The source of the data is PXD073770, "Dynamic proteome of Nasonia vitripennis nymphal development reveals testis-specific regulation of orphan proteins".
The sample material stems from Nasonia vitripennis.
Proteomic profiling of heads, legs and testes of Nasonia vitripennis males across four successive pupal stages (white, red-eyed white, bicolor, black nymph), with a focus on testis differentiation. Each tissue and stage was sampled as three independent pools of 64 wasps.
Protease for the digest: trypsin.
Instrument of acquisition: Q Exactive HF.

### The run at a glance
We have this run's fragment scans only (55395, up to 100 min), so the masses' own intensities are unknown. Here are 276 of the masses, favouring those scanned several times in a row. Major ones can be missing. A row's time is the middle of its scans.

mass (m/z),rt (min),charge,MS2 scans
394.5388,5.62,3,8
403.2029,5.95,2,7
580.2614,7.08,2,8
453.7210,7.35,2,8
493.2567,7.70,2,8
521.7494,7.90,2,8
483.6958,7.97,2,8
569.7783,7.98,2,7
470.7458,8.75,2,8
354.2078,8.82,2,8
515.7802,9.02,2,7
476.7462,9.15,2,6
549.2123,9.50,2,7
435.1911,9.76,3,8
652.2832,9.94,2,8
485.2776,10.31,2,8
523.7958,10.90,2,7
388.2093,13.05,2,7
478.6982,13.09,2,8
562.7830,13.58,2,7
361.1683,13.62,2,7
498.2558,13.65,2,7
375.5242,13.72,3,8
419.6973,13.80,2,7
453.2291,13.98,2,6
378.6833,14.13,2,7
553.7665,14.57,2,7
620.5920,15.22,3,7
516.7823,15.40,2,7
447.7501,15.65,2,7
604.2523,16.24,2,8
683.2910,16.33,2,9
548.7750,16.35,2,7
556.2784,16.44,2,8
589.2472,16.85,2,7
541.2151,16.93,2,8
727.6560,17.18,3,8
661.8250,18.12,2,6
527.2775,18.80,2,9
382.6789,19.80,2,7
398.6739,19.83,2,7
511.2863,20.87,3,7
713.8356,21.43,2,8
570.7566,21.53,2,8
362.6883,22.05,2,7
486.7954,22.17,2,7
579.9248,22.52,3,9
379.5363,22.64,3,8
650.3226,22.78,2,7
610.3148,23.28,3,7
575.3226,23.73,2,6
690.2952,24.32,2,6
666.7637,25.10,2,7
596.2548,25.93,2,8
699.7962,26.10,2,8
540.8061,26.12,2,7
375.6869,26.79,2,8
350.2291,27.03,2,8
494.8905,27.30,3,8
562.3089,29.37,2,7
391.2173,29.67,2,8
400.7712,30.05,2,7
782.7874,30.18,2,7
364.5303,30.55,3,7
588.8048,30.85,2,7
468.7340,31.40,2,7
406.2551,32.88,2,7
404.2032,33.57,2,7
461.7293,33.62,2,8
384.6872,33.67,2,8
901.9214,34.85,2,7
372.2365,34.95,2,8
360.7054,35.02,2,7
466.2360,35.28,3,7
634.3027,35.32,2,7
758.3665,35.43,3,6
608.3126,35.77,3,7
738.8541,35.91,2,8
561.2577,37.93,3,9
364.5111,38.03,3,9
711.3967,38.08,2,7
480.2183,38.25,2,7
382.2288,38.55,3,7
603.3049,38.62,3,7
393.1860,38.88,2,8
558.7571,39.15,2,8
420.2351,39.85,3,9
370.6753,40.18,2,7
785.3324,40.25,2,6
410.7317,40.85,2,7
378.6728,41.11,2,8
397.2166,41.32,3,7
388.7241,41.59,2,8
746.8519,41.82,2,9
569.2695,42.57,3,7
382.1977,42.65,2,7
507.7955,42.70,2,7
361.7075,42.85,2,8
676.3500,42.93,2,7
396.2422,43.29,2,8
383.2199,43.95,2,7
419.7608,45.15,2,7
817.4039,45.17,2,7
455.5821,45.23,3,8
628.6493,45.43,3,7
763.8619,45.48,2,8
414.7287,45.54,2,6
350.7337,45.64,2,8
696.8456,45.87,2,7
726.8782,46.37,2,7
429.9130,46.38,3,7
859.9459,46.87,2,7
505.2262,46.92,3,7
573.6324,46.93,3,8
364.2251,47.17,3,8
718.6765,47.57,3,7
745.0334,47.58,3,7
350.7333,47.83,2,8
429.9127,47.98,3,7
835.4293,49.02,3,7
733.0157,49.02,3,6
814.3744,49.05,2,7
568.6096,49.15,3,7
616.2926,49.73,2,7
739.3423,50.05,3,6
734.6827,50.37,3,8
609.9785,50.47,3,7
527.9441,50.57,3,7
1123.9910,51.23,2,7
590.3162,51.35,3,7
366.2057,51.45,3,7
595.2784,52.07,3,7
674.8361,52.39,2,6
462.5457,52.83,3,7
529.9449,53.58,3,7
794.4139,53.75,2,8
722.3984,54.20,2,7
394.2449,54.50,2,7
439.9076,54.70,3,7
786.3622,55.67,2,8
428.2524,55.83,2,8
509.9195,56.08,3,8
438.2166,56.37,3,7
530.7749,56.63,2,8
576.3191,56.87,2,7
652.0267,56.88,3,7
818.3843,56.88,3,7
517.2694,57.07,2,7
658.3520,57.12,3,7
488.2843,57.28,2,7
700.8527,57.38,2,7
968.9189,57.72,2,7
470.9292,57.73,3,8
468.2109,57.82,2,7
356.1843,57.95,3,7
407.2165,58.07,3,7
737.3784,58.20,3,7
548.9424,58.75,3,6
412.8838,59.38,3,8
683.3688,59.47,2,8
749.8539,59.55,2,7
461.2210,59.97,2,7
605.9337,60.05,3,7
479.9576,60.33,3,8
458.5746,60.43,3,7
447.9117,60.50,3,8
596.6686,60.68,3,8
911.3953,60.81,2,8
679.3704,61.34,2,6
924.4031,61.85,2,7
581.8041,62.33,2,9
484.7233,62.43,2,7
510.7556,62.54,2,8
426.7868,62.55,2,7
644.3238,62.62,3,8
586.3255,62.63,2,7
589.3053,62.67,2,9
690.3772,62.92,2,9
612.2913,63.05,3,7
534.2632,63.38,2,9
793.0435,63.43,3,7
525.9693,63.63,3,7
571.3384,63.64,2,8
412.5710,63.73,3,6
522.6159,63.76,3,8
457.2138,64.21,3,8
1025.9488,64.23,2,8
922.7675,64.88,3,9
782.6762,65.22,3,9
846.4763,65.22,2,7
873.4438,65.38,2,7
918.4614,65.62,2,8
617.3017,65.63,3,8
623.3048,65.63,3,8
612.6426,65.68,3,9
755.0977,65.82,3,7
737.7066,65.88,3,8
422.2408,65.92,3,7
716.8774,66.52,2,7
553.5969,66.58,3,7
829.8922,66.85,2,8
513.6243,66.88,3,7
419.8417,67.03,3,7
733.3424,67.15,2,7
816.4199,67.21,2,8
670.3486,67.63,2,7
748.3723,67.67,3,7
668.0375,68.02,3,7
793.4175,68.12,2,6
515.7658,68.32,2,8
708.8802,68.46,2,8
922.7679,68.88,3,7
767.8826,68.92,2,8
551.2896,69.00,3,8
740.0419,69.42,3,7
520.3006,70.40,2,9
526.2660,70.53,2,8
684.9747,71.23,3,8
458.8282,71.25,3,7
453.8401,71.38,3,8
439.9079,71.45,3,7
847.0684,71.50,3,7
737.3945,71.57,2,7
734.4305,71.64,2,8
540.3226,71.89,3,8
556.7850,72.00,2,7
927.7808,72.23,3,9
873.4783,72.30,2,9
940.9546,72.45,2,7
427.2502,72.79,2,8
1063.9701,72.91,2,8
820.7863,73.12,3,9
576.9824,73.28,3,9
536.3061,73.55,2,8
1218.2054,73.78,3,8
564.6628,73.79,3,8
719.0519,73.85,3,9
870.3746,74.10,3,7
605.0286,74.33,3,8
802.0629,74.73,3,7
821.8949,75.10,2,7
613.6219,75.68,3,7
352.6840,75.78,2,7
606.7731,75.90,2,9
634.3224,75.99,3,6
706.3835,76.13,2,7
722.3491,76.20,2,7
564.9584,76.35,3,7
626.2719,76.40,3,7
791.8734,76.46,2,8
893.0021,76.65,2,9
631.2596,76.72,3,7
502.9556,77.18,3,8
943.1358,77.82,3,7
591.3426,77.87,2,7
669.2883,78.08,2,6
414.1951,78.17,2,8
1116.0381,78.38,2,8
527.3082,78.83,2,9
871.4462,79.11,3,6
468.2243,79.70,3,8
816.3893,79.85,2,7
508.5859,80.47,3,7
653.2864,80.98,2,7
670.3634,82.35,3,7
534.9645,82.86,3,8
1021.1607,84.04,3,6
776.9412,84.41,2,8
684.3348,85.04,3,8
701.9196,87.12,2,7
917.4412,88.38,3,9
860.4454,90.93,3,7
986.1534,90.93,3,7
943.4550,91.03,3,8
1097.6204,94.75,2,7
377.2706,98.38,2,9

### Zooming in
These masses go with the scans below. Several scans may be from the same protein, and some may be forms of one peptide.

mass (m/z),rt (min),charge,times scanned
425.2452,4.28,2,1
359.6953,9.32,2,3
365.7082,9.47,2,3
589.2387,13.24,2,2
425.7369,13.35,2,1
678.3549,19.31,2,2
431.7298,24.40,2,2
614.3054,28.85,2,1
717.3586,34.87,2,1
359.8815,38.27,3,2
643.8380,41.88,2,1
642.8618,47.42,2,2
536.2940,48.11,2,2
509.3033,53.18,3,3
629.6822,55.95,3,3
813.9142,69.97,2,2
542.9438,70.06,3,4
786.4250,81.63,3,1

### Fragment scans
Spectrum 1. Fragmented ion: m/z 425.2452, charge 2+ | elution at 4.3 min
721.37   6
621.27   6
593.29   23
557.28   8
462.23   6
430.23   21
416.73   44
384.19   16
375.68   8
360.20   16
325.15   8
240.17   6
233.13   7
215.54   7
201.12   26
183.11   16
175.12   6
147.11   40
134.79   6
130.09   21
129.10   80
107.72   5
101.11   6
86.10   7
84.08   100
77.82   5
Fragment assignments: 147.11 = y1 +K | 430.23 = y4 +GPE | 593.29 = y5 +Y | 129.10 = y1-H2O | 130.09 = y1-NH3 | 240.17 = b2-NH3 | 101.11 = a1 | 416.73 = p-NH3 2+ | 84.08 = immonium K-NH3
Candidate peptides:
#1 KKYGPEK (fairly high, 95%)
From: Adenosylhomocysteinase (A0A7M6UV94)

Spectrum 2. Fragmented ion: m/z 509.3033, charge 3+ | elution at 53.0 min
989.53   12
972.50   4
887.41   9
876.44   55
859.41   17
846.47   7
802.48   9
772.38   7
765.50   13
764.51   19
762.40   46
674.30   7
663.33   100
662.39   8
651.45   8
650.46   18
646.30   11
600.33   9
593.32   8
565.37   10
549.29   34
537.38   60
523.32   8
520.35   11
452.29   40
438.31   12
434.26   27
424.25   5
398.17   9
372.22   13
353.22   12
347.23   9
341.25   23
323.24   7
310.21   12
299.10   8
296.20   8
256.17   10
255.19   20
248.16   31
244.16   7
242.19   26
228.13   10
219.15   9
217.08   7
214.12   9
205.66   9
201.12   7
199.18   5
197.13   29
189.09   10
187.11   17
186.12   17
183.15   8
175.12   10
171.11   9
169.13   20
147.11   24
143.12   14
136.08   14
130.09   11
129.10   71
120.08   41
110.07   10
Fragment assignments: 147.11 = y1 +K | 248.16 = y2 +T | 347.23 = y3 +V | 434.26 = y4 +S | 549.29 = y5 +D | 663.33 = y6 +N | 762.40 = y7 +V | 876.44 = y8 +N | 989.53 = y9 +I | 593.32 = y11 2+ +PV | 242.19 = b2 +LK | 341.25 = b3 +V | 438.31 = b4 +P | 537.38 = b5 +V | 650.46 = b6 +I | 764.51 = b7 +N | 129.10 = y1-H2O | 130.09 = y1-NH3 | 646.30 = y6-NH3 | 859.41 = y8-NH3 | 972.50 = y9-NH3 | 323.24 = b3-H2O | 520.35 = b5-NH3 | 169.13 = internal VP-CO | 186.12 = internal NV-CO | 187.11 = internal SV | 197.13 = internal VP | 201.12 = internal VT | 214.12 = internal NV | 228.13 = internal IN | 296.20 = internal VPV | 310.21 = internal PVI | 523.32 = internal PVINV
Candidate peptides:
#1 LKVPVINVNDSVTK (high, 99%)
From: Adenosylhomocysteinase (A0A7M6UV94)

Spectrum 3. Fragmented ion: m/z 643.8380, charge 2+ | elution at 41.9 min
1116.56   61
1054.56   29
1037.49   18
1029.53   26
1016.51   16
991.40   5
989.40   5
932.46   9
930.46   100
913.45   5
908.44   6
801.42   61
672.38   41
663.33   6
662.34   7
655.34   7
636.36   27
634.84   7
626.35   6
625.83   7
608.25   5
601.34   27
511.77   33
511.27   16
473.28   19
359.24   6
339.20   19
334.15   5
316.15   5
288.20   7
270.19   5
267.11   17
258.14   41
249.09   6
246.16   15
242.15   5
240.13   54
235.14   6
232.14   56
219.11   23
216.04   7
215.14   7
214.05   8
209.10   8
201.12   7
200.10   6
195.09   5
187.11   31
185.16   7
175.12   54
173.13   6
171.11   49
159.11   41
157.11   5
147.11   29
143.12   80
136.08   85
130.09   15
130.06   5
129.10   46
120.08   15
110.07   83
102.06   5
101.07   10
Fragment assignments: 175.12 = y1 +R | 246.16 = y2 +A | 359.24 = y3 +L | 473.28 = y4 +N | 601.34 = y5 +Q | 672.38 = y6 +A | 801.42 = y7 +E | 930.46 = y8 +E | 1029.53 = y9 +V | 1116.56 = y10 +S | 171.11 = b2 +AV | 258.14 = b3 +S | 157.11 = y1-H2O | 240.13 = b3-H2O | 339.20 = b4-H2O | 143.12 = a2 | 634.84 = p-H2O 2+ | 159.11 = internal VS-CO | 187.11 = internal VS | 200.10 = internal AQ | 316.15 = internal SVE | 101.07 = immonium Q | 102.06 = immonium E
Candidate peptides:
#1 AVSVEEAQNLAR (high, 99%)
From: Ras-like protein 2 (A0A7M7G679)

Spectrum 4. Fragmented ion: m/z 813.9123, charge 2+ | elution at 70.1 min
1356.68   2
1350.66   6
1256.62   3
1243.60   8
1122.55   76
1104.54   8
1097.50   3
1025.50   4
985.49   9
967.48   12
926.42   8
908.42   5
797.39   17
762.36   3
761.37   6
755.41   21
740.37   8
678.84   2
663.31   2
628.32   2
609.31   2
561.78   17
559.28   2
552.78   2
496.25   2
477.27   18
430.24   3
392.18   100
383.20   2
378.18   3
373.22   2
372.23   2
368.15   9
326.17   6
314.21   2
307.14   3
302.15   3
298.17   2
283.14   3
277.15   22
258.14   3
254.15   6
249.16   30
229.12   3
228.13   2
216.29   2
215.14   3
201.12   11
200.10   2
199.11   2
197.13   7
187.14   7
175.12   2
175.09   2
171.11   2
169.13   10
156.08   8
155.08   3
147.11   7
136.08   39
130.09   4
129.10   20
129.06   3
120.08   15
Fragment assignments: 156.08 = y1 +H | 368.15 = y3 +PD | 496.25 = y4 +K | 740.37 = y6 +PF | 797.39 = y7 +G | 926.42 = y8 +E | 1025.50 = y9 +V | 1122.55 = y10 +P | 561.78 = y10 2+ | 1350.66 = y12 +DI | 277.15 = b2 +YL | 392.18 = b3 +D | 908.42 = y8-H2O | 1104.54 = y10-H2O | 249.16 = a2 | 155.08 = internal GP | 169.13 = internal PV-CO | 197.13 = internal PV | 201.12 = internal LD-CO | 229.12 = internal LD | 302.15 = internal GPF | 326.17 = internal DIP | 373.22 = internal PFK | 430.24 = internal GPFK | 120.08 = immonium F | 136.08 = immonium Y
Candidate peptides:
#1 YLDIPVEGPFKPDH (high, 99%)
From: Adenosylhomocysteinase (A0A7M6UV94)

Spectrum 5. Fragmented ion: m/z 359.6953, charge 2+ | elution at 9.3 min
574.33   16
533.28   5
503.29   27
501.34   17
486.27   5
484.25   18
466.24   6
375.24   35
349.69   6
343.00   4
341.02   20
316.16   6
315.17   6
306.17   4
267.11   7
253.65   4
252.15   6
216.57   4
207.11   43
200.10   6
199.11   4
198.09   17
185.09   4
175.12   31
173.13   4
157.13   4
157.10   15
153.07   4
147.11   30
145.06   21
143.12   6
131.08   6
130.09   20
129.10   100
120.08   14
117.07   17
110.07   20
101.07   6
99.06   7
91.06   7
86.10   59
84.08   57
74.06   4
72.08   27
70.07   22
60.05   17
Fragment assignments: 175.12 = y1 +R | 375.24 = y3 +SL | 503.29 = y4 +Q | 252.15 = y4 2+ | 574.33 = y5 +A | 145.06 = b2 +GS | 486.27 = y4-NH3 | 198.09 = b3-H2O | 117.07 = a2 | 60.05 = immonium S | 86.10 = immonium L/I | 101.07 = immonium Q
Candidate peptides:
#1 GSAQSLR (fairly high, 95%)
From: Adenosylhomocysteinase (A0A7M6UV94)

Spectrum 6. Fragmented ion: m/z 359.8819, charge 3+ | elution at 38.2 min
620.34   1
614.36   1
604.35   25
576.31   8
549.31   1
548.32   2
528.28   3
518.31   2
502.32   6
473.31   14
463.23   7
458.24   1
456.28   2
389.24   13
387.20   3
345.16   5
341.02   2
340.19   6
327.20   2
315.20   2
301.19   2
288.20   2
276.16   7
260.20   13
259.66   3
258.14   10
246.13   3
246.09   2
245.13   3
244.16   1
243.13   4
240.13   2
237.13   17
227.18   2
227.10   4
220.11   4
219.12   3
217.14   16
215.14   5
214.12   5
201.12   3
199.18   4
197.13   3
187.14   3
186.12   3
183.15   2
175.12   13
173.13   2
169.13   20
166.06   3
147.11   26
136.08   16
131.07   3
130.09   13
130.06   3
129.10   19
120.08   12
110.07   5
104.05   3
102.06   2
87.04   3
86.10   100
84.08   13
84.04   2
Fragment assignments: 147.11 = y1 +K | 276.16 = y2 +E | 389.24 = y3 +I | 502.32 = y4 +L | 237.13 = b2 +VH | 463.23 = b4 +PE | 576.31 = b5 +L | 129.10 = y1-H2O | 130.09 = y1-NH3 | 258.14 = y2-H2O | 219.12 = b2-H2O | 548.32 = a5 | 199.18 = internal LL-CO | 215.14 = internal EL-CO | 227.10 = internal PE | 227.18 = internal LL | 243.13 = internal EL | 340.19 = internal PEL | 84.04 = immonium E-H2O | 84.08 = immonium K-NH3 | 86.10 = immonium L/I | 102.06 = immonium E | 110.07 = immonium H
Candidate peptides:
#1 VHPELLIEK (high, 99%)
From: HEAT repeat-containing protein 2 (100124160, A0A7M7LV92)

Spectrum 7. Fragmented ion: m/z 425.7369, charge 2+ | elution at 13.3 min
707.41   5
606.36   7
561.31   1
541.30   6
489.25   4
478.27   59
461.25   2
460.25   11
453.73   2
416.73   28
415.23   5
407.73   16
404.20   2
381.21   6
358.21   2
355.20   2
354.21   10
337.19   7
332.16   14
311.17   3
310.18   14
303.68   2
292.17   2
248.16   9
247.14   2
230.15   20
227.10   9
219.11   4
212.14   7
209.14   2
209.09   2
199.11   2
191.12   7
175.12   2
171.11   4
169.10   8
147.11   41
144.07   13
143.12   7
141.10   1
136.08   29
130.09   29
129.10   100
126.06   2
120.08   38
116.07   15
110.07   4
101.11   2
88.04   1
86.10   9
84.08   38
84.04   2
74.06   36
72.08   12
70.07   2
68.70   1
Fragment assignments: 147.11 = y1 +K | 310.18 = y2 +Y | 381.21 = y3 +A | 478.27 = y4 +P | 606.36 = y5 +K | 303.68 = y5 2+ | 707.41 = y6 +T | 354.21 = y6 2+ | 144.07 = b1 +(ac)-T | 541.30 = b5 | 129.10 = y1-H2O | 130.09 = y1-NH3 | 292.17 = y2-H2O | 460.25 = y4-H2O | 227.10 = b2-H2O | 355.20 = b3-H2O | 116.07 = a1 | 416.73 = p-H2O 2+ | 141.10 = internal PA-CO | 169.10 = internal PA | 212.14 = internal TK-H2O | 230.15 = internal TK | 332.16 = internal PAY | 70.07 = immonium P | 74.06 = immonium T | 84.08 = immonium K-NH3 | 101.11 = immonium K | 136.08 = immonium Y
Candidate peptides:
#1 (ac)-TTKPAYK (high, 99%)
From: Adenosylhomocysteinase (A0A7M6UV94)

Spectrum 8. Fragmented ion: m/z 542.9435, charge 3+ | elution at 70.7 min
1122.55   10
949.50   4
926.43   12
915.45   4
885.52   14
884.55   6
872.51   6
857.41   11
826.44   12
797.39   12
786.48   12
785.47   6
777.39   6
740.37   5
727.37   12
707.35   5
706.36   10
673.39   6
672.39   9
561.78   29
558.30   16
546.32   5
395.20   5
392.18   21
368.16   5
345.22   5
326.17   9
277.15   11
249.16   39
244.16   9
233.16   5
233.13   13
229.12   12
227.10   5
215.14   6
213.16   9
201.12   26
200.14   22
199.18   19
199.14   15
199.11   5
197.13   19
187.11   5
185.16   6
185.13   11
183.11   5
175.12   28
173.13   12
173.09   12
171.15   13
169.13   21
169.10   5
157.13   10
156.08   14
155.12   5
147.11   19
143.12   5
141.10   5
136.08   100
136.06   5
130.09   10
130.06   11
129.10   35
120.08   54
The same neutral mass as scan 4, in a different charge state. Recurring here: scan 4's b3, y1, y3, y6, y7, y8, y10 and y10 2+.
Fragment assignments: 156.08 = y1 +H | 368.16 = y3 +PD | 740.37 = y6 +PFK | 797.39 = y7 +G | 926.43 = y8 +E | 1122.55 = y10 +PV | 561.78 = y10 2+ | 277.15 = b2 +YL | 392.18 = b3 +D | 727.37 = b13-H2O 2+ | 249.16 = a2 | 326.17 = internal DIP | 120.08 = immonium F | 136.08 = immonium Y
Candidate peptides:
#1 YLDIPVEGPFKPDH (high, 99%)
From: Adenosylhomocysteinase (A0A7M6UV94)

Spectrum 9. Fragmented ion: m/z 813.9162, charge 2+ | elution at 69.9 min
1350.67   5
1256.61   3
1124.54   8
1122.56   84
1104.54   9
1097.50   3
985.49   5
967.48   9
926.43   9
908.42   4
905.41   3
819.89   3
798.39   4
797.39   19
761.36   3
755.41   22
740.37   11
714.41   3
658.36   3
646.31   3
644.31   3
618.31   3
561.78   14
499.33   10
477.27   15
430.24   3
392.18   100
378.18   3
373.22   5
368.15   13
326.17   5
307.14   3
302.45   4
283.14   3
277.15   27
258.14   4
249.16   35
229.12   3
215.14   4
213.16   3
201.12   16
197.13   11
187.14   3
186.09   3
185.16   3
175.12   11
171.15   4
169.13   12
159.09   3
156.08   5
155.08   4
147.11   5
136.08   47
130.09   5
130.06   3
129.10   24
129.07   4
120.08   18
Same precursor as scan 4 and at about the same time. Recurring here: scan 4's y1, y3, y6, y7, y8, y10, y10 2+ and y12.
Fragment assignments: 156.08 = y1 +H | 368.15 = y3 +PD | 740.37 = y6 +PFK | 797.39 = y7 +G | 926.43 = y8 +E | 1122.56 = y10 +PV | 561.78 = y10 2+ | 1350.67 = y12 +DI | 277.15 = b2 +YL | 392.18 = b3 +D | 908.42 = y8-H2O | 1104.54 = y10-H2O | 249.16 = a2 | 155.08 = internal GP | 169.13 = internal PV-CO | 197.13 = internal PV | 201.12 = internal LD-CO | 229.12 = internal LD | 326.17 = internal DIP | 373.22 = internal PFK | 430.24 = internal GPFK | 120.08 = immonium F | 136.08 = immonium Y
Candidate peptides:
#1 YLDIPVEGPFKPDH (high, 99%)
From: Adenosylhomocysteinase (A0A7M6UV94)

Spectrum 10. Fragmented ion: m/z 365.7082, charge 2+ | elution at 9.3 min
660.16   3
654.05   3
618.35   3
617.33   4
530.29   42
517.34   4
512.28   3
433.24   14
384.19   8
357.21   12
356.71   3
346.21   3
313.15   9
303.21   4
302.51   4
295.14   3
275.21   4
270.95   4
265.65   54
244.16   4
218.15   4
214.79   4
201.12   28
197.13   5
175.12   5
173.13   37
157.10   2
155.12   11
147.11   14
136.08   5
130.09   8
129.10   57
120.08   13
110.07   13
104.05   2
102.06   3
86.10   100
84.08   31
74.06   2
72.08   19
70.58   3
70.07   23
Fragment assignments: 147.11 = y1 +K | 218.15 = y2 +A | 346.21 = y3 +Q | 433.24 = y4 +S | 530.29 = y5 +P | 265.65 = y5 2+ | 617.33 = y6 +S | 201.12 = b2 +LS | 129.10 = y1-H2O | 130.09 = y1-NH3 | 512.28 = y5-H2O | 173.13 = a2 | 295.14 = internal PSQ-H2O | 313.15 = internal PSQ | 384.19 = internal PSQA | 70.07 = immonium P | 84.08 = immonium K-NH3 | 86.10 = immonium L/I
Candidate peptides:
#1 LSPSQAK (high, 99%)
From: Adenosylhomocysteinase (A0A7M6UV94)

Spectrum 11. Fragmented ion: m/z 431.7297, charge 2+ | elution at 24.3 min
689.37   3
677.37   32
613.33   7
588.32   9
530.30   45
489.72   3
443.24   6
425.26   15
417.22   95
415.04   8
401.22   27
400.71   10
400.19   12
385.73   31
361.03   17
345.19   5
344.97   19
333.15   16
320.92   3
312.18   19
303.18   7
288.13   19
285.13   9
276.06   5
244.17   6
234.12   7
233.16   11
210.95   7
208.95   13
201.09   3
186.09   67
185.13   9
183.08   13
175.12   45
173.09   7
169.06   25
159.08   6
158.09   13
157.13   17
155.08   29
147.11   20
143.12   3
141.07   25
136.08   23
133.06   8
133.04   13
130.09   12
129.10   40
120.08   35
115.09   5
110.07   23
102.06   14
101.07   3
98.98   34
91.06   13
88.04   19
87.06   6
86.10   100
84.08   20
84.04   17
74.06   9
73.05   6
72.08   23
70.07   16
Fragment assignments: 175.12 = y1 +R | 303.18 = y2 +Q | 417.22 = y3 +N | 530.30 = y4 +I | 677.37 = y5 +F | 186.09 = b2 +AN | 333.15 = b3 +F | 400.19 = y3-NH3 | 169.06 = b2-NH3 | 158.09 = a2 | 84.04 = immonium Q-NH3 | 86.10 = immonium L/I | 87.06 = immonium N | 101.07 = immonium Q | 120.08 = immonium F
Candidate peptides:
#1 ANFINQR (high, 99%)
From: HEAT repeat-containing protein 2 (100124160, A0A7M7LV92)

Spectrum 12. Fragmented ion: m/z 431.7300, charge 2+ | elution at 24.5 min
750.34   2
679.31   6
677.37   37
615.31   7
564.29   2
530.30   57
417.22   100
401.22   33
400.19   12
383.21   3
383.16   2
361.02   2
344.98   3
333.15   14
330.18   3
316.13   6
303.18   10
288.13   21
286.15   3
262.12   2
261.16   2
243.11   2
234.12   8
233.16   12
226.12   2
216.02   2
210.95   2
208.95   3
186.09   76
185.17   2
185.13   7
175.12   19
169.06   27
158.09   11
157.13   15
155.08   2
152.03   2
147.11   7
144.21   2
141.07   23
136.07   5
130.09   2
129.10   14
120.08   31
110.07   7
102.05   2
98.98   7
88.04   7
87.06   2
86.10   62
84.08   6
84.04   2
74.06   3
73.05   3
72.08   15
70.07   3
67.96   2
The same precursor as scan 11 and at about the same time. Shared peaks include scan 11's b2, b3, y1, y2, y3, y4 and y5.
Fragment assignments: 175.12 = y1 +R | 303.18 = y2 +Q | 417.22 = y3 +N | 530.30 = y4 +I | 677.37 = y5 +F | 186.09 = b2 +AN | 333.15 = b3 +F | 286.15 = y2-NH3 | 400.19 = y3-NH3 | 169.06 = b2-NH3 | 316.13 = b3-NH3 | 158.09 = a2 | 233.16 = internal FI-CO | 234.12 = internal NF-CO | 243.11 = internal NQ | 261.16 = internal FI | 262.12 = internal NF | 84.04 = immonium Q-NH3 | 86.10 = immonium L/I | 87.06 = immonium N | 120.08 = immonium F
Candidate peptides:
#1 ANFINQR (high, 99%)
From: HEAT repeat-containing protein 2 (100124160, A0A7M7LV92)

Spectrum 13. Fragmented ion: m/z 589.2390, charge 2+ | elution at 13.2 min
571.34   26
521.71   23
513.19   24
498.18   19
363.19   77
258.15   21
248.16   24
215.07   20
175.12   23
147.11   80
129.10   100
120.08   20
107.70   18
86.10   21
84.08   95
Fragment assignments: none made
Candidate peptides: unknown

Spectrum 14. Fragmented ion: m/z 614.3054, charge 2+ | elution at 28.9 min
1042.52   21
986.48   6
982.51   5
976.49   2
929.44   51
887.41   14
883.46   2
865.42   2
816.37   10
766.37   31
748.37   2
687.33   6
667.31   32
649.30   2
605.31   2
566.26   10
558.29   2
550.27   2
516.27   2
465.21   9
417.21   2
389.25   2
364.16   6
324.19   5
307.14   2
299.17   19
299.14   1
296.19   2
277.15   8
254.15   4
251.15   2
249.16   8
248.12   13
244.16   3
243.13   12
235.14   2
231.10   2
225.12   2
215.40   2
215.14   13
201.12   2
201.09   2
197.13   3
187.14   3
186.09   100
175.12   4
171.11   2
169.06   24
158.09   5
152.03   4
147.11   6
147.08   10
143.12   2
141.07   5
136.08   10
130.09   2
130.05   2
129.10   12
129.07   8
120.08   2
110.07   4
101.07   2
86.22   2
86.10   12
Fragment assignments: 147.11 = y1 +K | 307.14 = y2 +C(cam) | 364.16 = y3 +G | 465.21 = y4 +T | 566.26 = y5 +T | 667.31 = y6 +T | 766.37 = y7 +V | 929.44 = y8 +Y | 1042.52 = y9 +I | 186.09 = b2 +GQ | 299.17 = b3 +I | 129.10 = y1-H2O | 130.09 = y1-NH3 | 649.30 = y6-H2O | 748.37 = y7-H2O | 169.06 = b2-NH3 | 158.09 = a2 | 201.12 = internal VT | 249.16 = internal IY-CO | 277.15 = internal IY | 86.10 = immonium L/I | 101.07 = immonium Q | 136.08 = immonium Y
Candidate peptides:
#1 GQIYVTTTGC(cam)K (high, 99%)
From: Adenosylhomocysteinase (A0A7M6UV94)
Looks chimeric with: ELVAEEAENPK [z=2] - 243.13 = b2 | 244.16 = y2 | 558.29 = y5 | 687.33 = y6 | 816.37 = y7 | 887.41 = y8 | 986.48 = y9

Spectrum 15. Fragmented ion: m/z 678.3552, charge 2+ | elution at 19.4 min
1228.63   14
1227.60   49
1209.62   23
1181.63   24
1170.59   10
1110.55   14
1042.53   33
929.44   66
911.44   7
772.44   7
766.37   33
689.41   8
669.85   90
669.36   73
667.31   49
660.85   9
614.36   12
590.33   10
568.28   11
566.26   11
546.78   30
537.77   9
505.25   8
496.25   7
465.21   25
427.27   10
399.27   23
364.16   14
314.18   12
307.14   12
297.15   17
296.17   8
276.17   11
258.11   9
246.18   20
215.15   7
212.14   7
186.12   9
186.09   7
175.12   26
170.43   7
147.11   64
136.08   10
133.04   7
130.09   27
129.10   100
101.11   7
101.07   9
Against scan 14, the neutral mass is about 128.10 Da heavier. The peaks in common include scan 14's y2, y3, y4, y5, y6, y7, y8 and y9. Moved by the same mass: scan 14's b2 to 314.18 (b3 here), b3 to 427.27 (b4 here).
Fragment assignments: 147.11 = y1 +K | 307.14 = y2 +C(cam) | 364.16 = y3 +G | 465.21 = y4 +T | 566.26 = y5 +T | 667.31 = y6 +T | 766.37 = y7 +V | 929.44 = y8 +Y | 1042.53 = y9 +I | 1170.59 = y10 +Q | 1227.60 = y11 +G | 186.12 = b2 +KG | 314.18 = b3 +Q | 427.27 = b4 +I | 590.33 = b5 +Y | 689.41 = b6 +V | 129.10 = y1-H2O | 130.09 = y1-NH3 | 911.44 = y8-H2O | 296.17 = b3-H2O | 297.15 = b3-NH3 | 772.44 = b7-H2O | 101.11 = a1 | 399.27 = a4 | 669.36 = p-H2O 2+ | 186.09 = internal GQ | 101.07 = immonium Q | 133.04 = immonium C(cam) | 136.08 = immonium Y | 669.85 = p-H2O 2+ isotope
Candidate peptides:
#1 KGQIYVTTTGC(cam)K (high, 99%)
From: Adenosylhomocysteinase (A0A7M6UV94)

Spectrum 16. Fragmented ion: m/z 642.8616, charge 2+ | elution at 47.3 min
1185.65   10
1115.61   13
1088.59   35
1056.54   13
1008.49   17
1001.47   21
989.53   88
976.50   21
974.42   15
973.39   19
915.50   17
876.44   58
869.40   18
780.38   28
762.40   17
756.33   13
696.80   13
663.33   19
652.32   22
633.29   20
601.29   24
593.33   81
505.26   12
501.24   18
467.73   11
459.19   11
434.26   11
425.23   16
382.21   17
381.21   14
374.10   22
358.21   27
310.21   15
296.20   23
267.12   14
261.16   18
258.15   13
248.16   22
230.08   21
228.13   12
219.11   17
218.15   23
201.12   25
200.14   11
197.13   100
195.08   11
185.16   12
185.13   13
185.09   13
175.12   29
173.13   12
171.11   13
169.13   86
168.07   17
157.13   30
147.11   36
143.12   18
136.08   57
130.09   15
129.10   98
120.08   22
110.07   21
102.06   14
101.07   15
Compared with scan 2, this peptide measures about 241.18 Da lighter. The peaks in common include scan 2's y1, y2, y4, y6, y7, y8, y9 and y11 2+. Moved by the same mass: scan 2's b4 to 197.13 (b2 here), b5 to 296.20 (b3 here).
Fragment assignments: 147.11 = y1 +K | 248.16 = y2 +T | 434.26 = y4 +SV | 663.33 = y6 +ND | 762.40 = y7 +V | 876.44 = y8 +N | 989.53 = y9 +I | 1088.59 = y10 +V | 1185.65 = y11 +P | 593.33 = y11 2+ | 197.13 = b2 +VP | 296.20 = b3 +V | 129.10 = y1-H2O | 130.09 = y1-NH3 | 169.13 = a2 | 310.21 = internal PVI
Candidate peptides:
#1 VPVINVNDSVTK (high, 99%)
From: Adenosylhomocysteinase (A0A7M6UV94)

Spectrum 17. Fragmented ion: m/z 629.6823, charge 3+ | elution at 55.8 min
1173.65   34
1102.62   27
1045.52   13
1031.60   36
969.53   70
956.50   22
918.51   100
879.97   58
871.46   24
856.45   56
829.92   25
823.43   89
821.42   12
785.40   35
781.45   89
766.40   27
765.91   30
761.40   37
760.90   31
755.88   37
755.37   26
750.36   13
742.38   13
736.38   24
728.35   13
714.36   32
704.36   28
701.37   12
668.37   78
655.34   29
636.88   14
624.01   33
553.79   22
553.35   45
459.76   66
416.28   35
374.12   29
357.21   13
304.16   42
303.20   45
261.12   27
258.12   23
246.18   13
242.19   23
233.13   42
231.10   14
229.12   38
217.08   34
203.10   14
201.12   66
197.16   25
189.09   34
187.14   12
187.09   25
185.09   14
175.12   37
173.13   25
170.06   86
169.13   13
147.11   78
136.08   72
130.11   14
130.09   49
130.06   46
Fragment assignments: 147.11 = y1 +K | 246.18 = y2 +V | 303.20 = y3 +G | 416.28 = y4 +L | 553.35 = y5 +H | 668.37 = y6 +D | 781.45 = y7 +L | 918.51 = y8 +H | 459.76 = y8 2+ | 1031.60 = y9 +L | 1102.62 = y10 +A | 1173.65 = y11 +A | 636.88 = y12 2+ +V | 765.91 = y14 2+ +EE | 823.43 = y15 2+ +D | 879.97 = y16 2+ +L | 242.19 = b2 +KL | 357.21 = b3 +D | 714.36 = b6 +EEV | 785.40 = b7 +A | 856.45 = b8 +A | 969.53 = b9 +L | 553.79 = b10 2+ +H | 736.38 = b13 2+ +LDH | 821.42 = b15 2+ +LG | 130.09 = y1-NH3 | 871.46 = y16-NH3 2+ | 624.01 = p-NH3 3+ | 201.12 = internal LD-CO | 229.12 = internal LD | 374.12 = internal DEE
Candidate peptides:
#1 KLDEEVAALHLDHLGVK (high, 99%)
From: Adenosylhomocysteinase (A0A7M6UV94)

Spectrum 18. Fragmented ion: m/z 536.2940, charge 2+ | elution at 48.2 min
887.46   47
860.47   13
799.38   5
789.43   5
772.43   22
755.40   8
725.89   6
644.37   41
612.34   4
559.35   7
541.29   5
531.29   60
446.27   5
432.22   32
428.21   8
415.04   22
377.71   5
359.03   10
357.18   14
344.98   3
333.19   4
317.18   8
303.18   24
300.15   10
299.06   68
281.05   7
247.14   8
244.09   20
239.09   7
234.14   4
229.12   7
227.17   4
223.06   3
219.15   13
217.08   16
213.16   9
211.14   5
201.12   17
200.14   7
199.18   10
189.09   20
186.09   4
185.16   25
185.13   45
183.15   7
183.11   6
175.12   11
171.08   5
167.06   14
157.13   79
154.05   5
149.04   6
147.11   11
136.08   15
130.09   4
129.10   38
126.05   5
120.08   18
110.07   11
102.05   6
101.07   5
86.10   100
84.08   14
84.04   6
Fragment assignments: 175.12 = y1 +R | 303.18 = y3 +GA | 432.22 = y4 +E | 531.29 = y5 +V | 644.37 = y6 +L | 772.43 = y7 +Q | 887.46 = y8 +D | 185.13 = b2 +AL | 300.15 = b3 +D | 428.21 = b4 +Q | 541.29 = b5 +L | 755.40 = y7-NH3 | 377.71 = y7-H2O 2+ | 157.13 = a2 | 185.16 = internal LV-CO | 201.12 = internal LD-CO | 213.16 = internal LV | 229.12 = internal LD | 244.09 = internal DQ | 357.18 = internal LDQ | 84.04 = immonium E-H2O | 86.10 = immonium L/I | 101.07 = immonium Q | 102.05 = immonium E
Candidate peptides:
#1 ALDQLVEGAR (high, 99%)
From: HEAT repeat-containing protein 2 (100124160, A0A7M7LV92)

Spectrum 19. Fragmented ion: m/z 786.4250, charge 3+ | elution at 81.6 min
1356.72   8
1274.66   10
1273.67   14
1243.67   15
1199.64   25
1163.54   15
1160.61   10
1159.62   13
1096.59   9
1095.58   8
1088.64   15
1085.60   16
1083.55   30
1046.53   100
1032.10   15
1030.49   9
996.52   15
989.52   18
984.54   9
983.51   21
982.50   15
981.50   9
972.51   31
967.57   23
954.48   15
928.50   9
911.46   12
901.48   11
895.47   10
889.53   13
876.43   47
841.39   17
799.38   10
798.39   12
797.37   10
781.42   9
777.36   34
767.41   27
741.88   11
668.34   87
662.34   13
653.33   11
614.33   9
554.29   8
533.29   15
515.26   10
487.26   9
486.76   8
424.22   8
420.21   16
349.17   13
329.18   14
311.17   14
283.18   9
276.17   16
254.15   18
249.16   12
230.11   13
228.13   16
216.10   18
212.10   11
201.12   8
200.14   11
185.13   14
Fragment assignments: none made
Candidate peptides: not identified

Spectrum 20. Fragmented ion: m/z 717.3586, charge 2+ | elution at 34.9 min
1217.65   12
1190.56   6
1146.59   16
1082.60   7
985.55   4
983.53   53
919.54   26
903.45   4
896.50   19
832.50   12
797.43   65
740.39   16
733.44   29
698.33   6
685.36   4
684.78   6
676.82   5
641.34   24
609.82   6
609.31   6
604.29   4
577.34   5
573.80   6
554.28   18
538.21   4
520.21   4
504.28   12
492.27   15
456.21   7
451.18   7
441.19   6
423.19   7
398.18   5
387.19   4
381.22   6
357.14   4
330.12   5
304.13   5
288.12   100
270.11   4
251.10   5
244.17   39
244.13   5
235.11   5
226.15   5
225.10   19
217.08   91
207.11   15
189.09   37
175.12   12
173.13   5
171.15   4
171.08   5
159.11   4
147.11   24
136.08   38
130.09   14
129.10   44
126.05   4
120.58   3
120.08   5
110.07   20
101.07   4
Fragment assignments: 147.11 = y1 +K | 244.17 = y2 +P | 504.28 = y4 +M(ox)L | 641.34 = y5 +H | 797.43 = y7 +GV | 896.50 = y8 +V | 983.53 = y9 +S | 492.27 = y9 2+ | 1146.59 = y10 +Y | 573.80 = y10 2+ | 609.31 = y11 2+ +A | 217.08 = b2 +SE | 288.12 = b3 +A | 451.18 = b4 +Y | 538.21 = b5 +S | 129.10 = y1-H2O | 130.09 = y1-NH3 | 226.15 = y2-H2O | 577.34 = y5-CH4SO | 733.44 = y7-CH4SO | 832.50 = y8-CH4SO | 919.54 = y9-CH4SO | 1082.60 = y10-CH4SO | 270.11 = b3-H2O | 189.09 = a2 | 423.19 = a4 | 207.11 = internal AY-CO | 235.11 = internal AY | 251.10 = internal YS | 398.18 = internal HM(ox)L | 441.19 = internal GVHM(ox) | 110.07 = immonium H | 136.08 = immonium Y
Candidate peptides:
#1 SEAYSVGVHM(ox)LPK (high, 99%)
From: Adenosylhomocysteinase (A0A7M6UV94)

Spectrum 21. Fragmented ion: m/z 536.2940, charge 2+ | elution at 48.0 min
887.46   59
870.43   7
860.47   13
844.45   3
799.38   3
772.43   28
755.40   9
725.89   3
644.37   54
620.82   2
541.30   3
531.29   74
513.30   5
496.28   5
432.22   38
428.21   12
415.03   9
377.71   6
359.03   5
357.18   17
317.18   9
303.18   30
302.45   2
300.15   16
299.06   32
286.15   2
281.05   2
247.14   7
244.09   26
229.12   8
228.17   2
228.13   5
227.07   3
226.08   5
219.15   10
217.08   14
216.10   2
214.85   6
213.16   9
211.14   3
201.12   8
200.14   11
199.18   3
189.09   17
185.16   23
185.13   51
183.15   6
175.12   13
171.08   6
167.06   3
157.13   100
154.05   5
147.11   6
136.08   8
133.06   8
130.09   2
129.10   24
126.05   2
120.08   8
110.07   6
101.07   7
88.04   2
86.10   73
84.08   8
The same precursor as scan 18 and at about the same time. The peaks in common include that scan's b5, y1, y3, y4, y5, y6, y7 and y8.
Fragment assignments: 175.12 = y1 +R | 303.18 = y3 +GA | 432.22 = y4 +E | 531.29 = y5 +V | 644.37 = y6 +L | 772.43 = y7 +Q | 887.46 = y8 +D | 185.13 = b2 +AL | 300.15 = b3 +D | 428.21 = b4 +Q | 541.30 = b5 +L | 286.15 = y3-NH3 | 755.40 = y7-NH3 | 377.71 = y7-H2O 2+ | 870.43 = y8-NH3 | 157.13 = a2 | 513.30 = a5 | 185.16 = internal LV-CO | 201.12 = internal LD-CO | 213.16 = internal LV | 216.10 = internal DQ-CO | 229.12 = internal LD | 244.09 = internal DQ | 357.18 = internal LDQ | 86.10 = immonium L/I | 88.04 = immonium D | 101.07 = immonium Q
Candidate peptides:
#1 ALDQLVEGAR (high, 99%)
From: HEAT repeat-containing protein 2 (100124160, A0A7M7LV92)

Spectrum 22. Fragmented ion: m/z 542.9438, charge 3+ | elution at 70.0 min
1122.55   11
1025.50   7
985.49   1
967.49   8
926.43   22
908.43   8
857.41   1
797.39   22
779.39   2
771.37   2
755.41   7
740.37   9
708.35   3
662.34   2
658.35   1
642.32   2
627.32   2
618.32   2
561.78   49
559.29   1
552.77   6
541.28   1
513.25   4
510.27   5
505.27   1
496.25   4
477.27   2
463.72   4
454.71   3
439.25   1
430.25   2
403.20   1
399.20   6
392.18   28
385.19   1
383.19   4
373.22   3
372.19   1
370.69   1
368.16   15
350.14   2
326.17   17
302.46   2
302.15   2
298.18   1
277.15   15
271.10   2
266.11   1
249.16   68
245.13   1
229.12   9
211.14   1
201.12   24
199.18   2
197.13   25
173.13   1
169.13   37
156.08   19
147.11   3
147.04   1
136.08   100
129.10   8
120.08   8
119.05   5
The same neutral mass as scan 4, in a different charge state and at about the same time. The peaks in common include scan 4's y3, y4, y6, y7, y8, y9, y10 and y10 2+.
Fragment assignments: 156.08 = y1 +H | 271.10 = y2 +D | 368.16 = y3 +P | 496.25 = y4 +K | 740.37 = y6 +PF | 370.69 = y6 2+ | 797.39 = y7 +G | 399.20 = y7 2+ | 926.43 = y8 +E | 463.72 = y8 2+ | 1025.50 = y9 +V | 513.25 = y9 2+ | 1122.55 = y10 +P | 561.78 = y10 2+ | 618.32 = y11 2+ +I | 277.15 = b2 +YL | 392.18 = b3 +D | 505.27 = b4 +I | 350.14 = y3-H2O | 779.39 = y7-H2O | 908.43 = y8-H2O | 454.71 = y8-H2O 2+ | 552.77 = y10-H2O 2+ | 249.16 = a2 | 477.27 = a4 | 169.13 = internal PV-CO | 197.13 = internal PV | 201.12 = internal LD-CO | 211.14 = internal IP | 229.12 = internal LD | 245.13 = internal PF | 302.15 = internal GPF | 326.17 = internal DIP | 373.22 = internal PFK | 383.19 = internal PVEG | 430.25 = internal GPFK | 439.25 = internal LDIP | 120.08 = immonium F | 136.08 = immonium Y
Candidate peptides:
#1 YLDIPVEGPFKPDH (high, 99%)
From: Adenosylhomocysteinase (A0A7M6UV94)

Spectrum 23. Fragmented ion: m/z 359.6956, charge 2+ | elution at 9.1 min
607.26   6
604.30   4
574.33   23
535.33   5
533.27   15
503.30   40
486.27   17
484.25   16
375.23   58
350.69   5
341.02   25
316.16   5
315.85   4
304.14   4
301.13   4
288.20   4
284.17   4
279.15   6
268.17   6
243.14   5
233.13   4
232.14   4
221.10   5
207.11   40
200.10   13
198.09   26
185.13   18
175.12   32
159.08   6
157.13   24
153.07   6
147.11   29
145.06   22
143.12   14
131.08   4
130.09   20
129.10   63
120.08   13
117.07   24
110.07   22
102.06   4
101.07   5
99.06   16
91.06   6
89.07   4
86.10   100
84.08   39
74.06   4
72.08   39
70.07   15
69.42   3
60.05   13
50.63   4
The same precursor as scan 5 and at about the same time. Shared peaks include that scan's b2, y1, y3, y4 and y5.
Fragment assignments: 175.12 = y1 +R | 288.20 = y2 +L | 375.23 = y3 +S | 503.30 = y4 +Q | 574.33 = y5 +A | 145.06 = b2 +GS | 486.27 = y4-NH3 | 243.14 = y4-H2O 2+ | 279.15 = y5-NH3 2+ | 198.09 = b3-H2O | 117.07 = a2 | 350.69 = p-H2O 2+ | 131.08 = internal SA-CO | 159.08 = internal SA | 200.10 = internal AQ | 60.05 = immonium S | 86.10 = immonium L/I | 101.07 = immonium Q
Candidate peptides:
#1 GSAQSLR (high, 99%)
From: Adenosylhomocysteinase (A0A7M6UV94)

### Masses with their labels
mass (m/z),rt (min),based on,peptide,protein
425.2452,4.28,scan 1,KKYGPEK,Adenosylhomocysteinase (A0A7M6UV94)
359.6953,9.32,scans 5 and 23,GSAQSLR,Adenosylhomocysteinase (A0A7M6UV94)
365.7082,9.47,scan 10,LSPSQAK,Adenosylhomocysteinase (A0A7M6UV94)
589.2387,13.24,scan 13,unassigned,-
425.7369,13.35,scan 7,(ac)-TTKPAYK,Adenosylhomocysteinase (A0A7M6UV94)
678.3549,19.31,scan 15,KGQIYVTTTGC(cam)K,Adenosylhomocysteinase (A0A7M6UV94)
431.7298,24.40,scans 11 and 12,ANFINQR,HEAT repeat-containing protein 2 (A0A7M7LV92)
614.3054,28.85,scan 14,GQIYVTTTGC(cam)K,Adenosylhomocysteinase (A0A7M6UV94)
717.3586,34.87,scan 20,SEAYSVGVHM(ox)LPK,Adenosylhomocysteinase (A0A7M6UV94)
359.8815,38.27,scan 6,VHPELLIEK,HEAT repeat-containing protein 2 (A0A7M7LV92)
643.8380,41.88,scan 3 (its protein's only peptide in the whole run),AVSVEEAQNLAR,Ras-like protein 2 (A0A7M7G679) (rests on one peptide)
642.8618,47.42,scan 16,VPVINVNDSVTK,Adenosylhomocysteinase (A0A7M6UV94)
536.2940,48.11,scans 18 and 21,ALDQLVEGAR,HEAT repeat-containing protein 2 (A0A7M7LV92)
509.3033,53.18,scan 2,LKVPVINVNDSVTK,Adenosylhomocysteinase (A0A7M6UV94)
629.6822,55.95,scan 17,KLDEEVAALHLDHLGVK,Adenosylhomocysteinase (A0A7M6UV94)
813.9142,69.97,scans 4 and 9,YLDIPVEGPFKPDH,Adenosylhomocysteinase (A0A7M6UV94)
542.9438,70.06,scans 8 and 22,YLDIPVEGPFKPDH,Adenosylhomocysteinase (A0A7M6UV94)
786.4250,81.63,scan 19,unassigned,-

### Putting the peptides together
- Scans 1, 2, 4, 5, 7, 8, 9, 10, 14, 15, 16, 17, 20, 22 and 23: 11 peptides of Adenosylhomocysteinase (A0A7M6UV94). These scans cover residues 2-8, 37-43, 174-187, 228-234, 269-280, 377-406 and 410-430 of its 433 residues.
- Scans 6, 11, 12, 18 and 21: 3 peptides of HEAT repeat-containing protein 2 (100124160, A0A7M7LV92). These scans cover residues 813-821 and 827-843 of its 854 residues.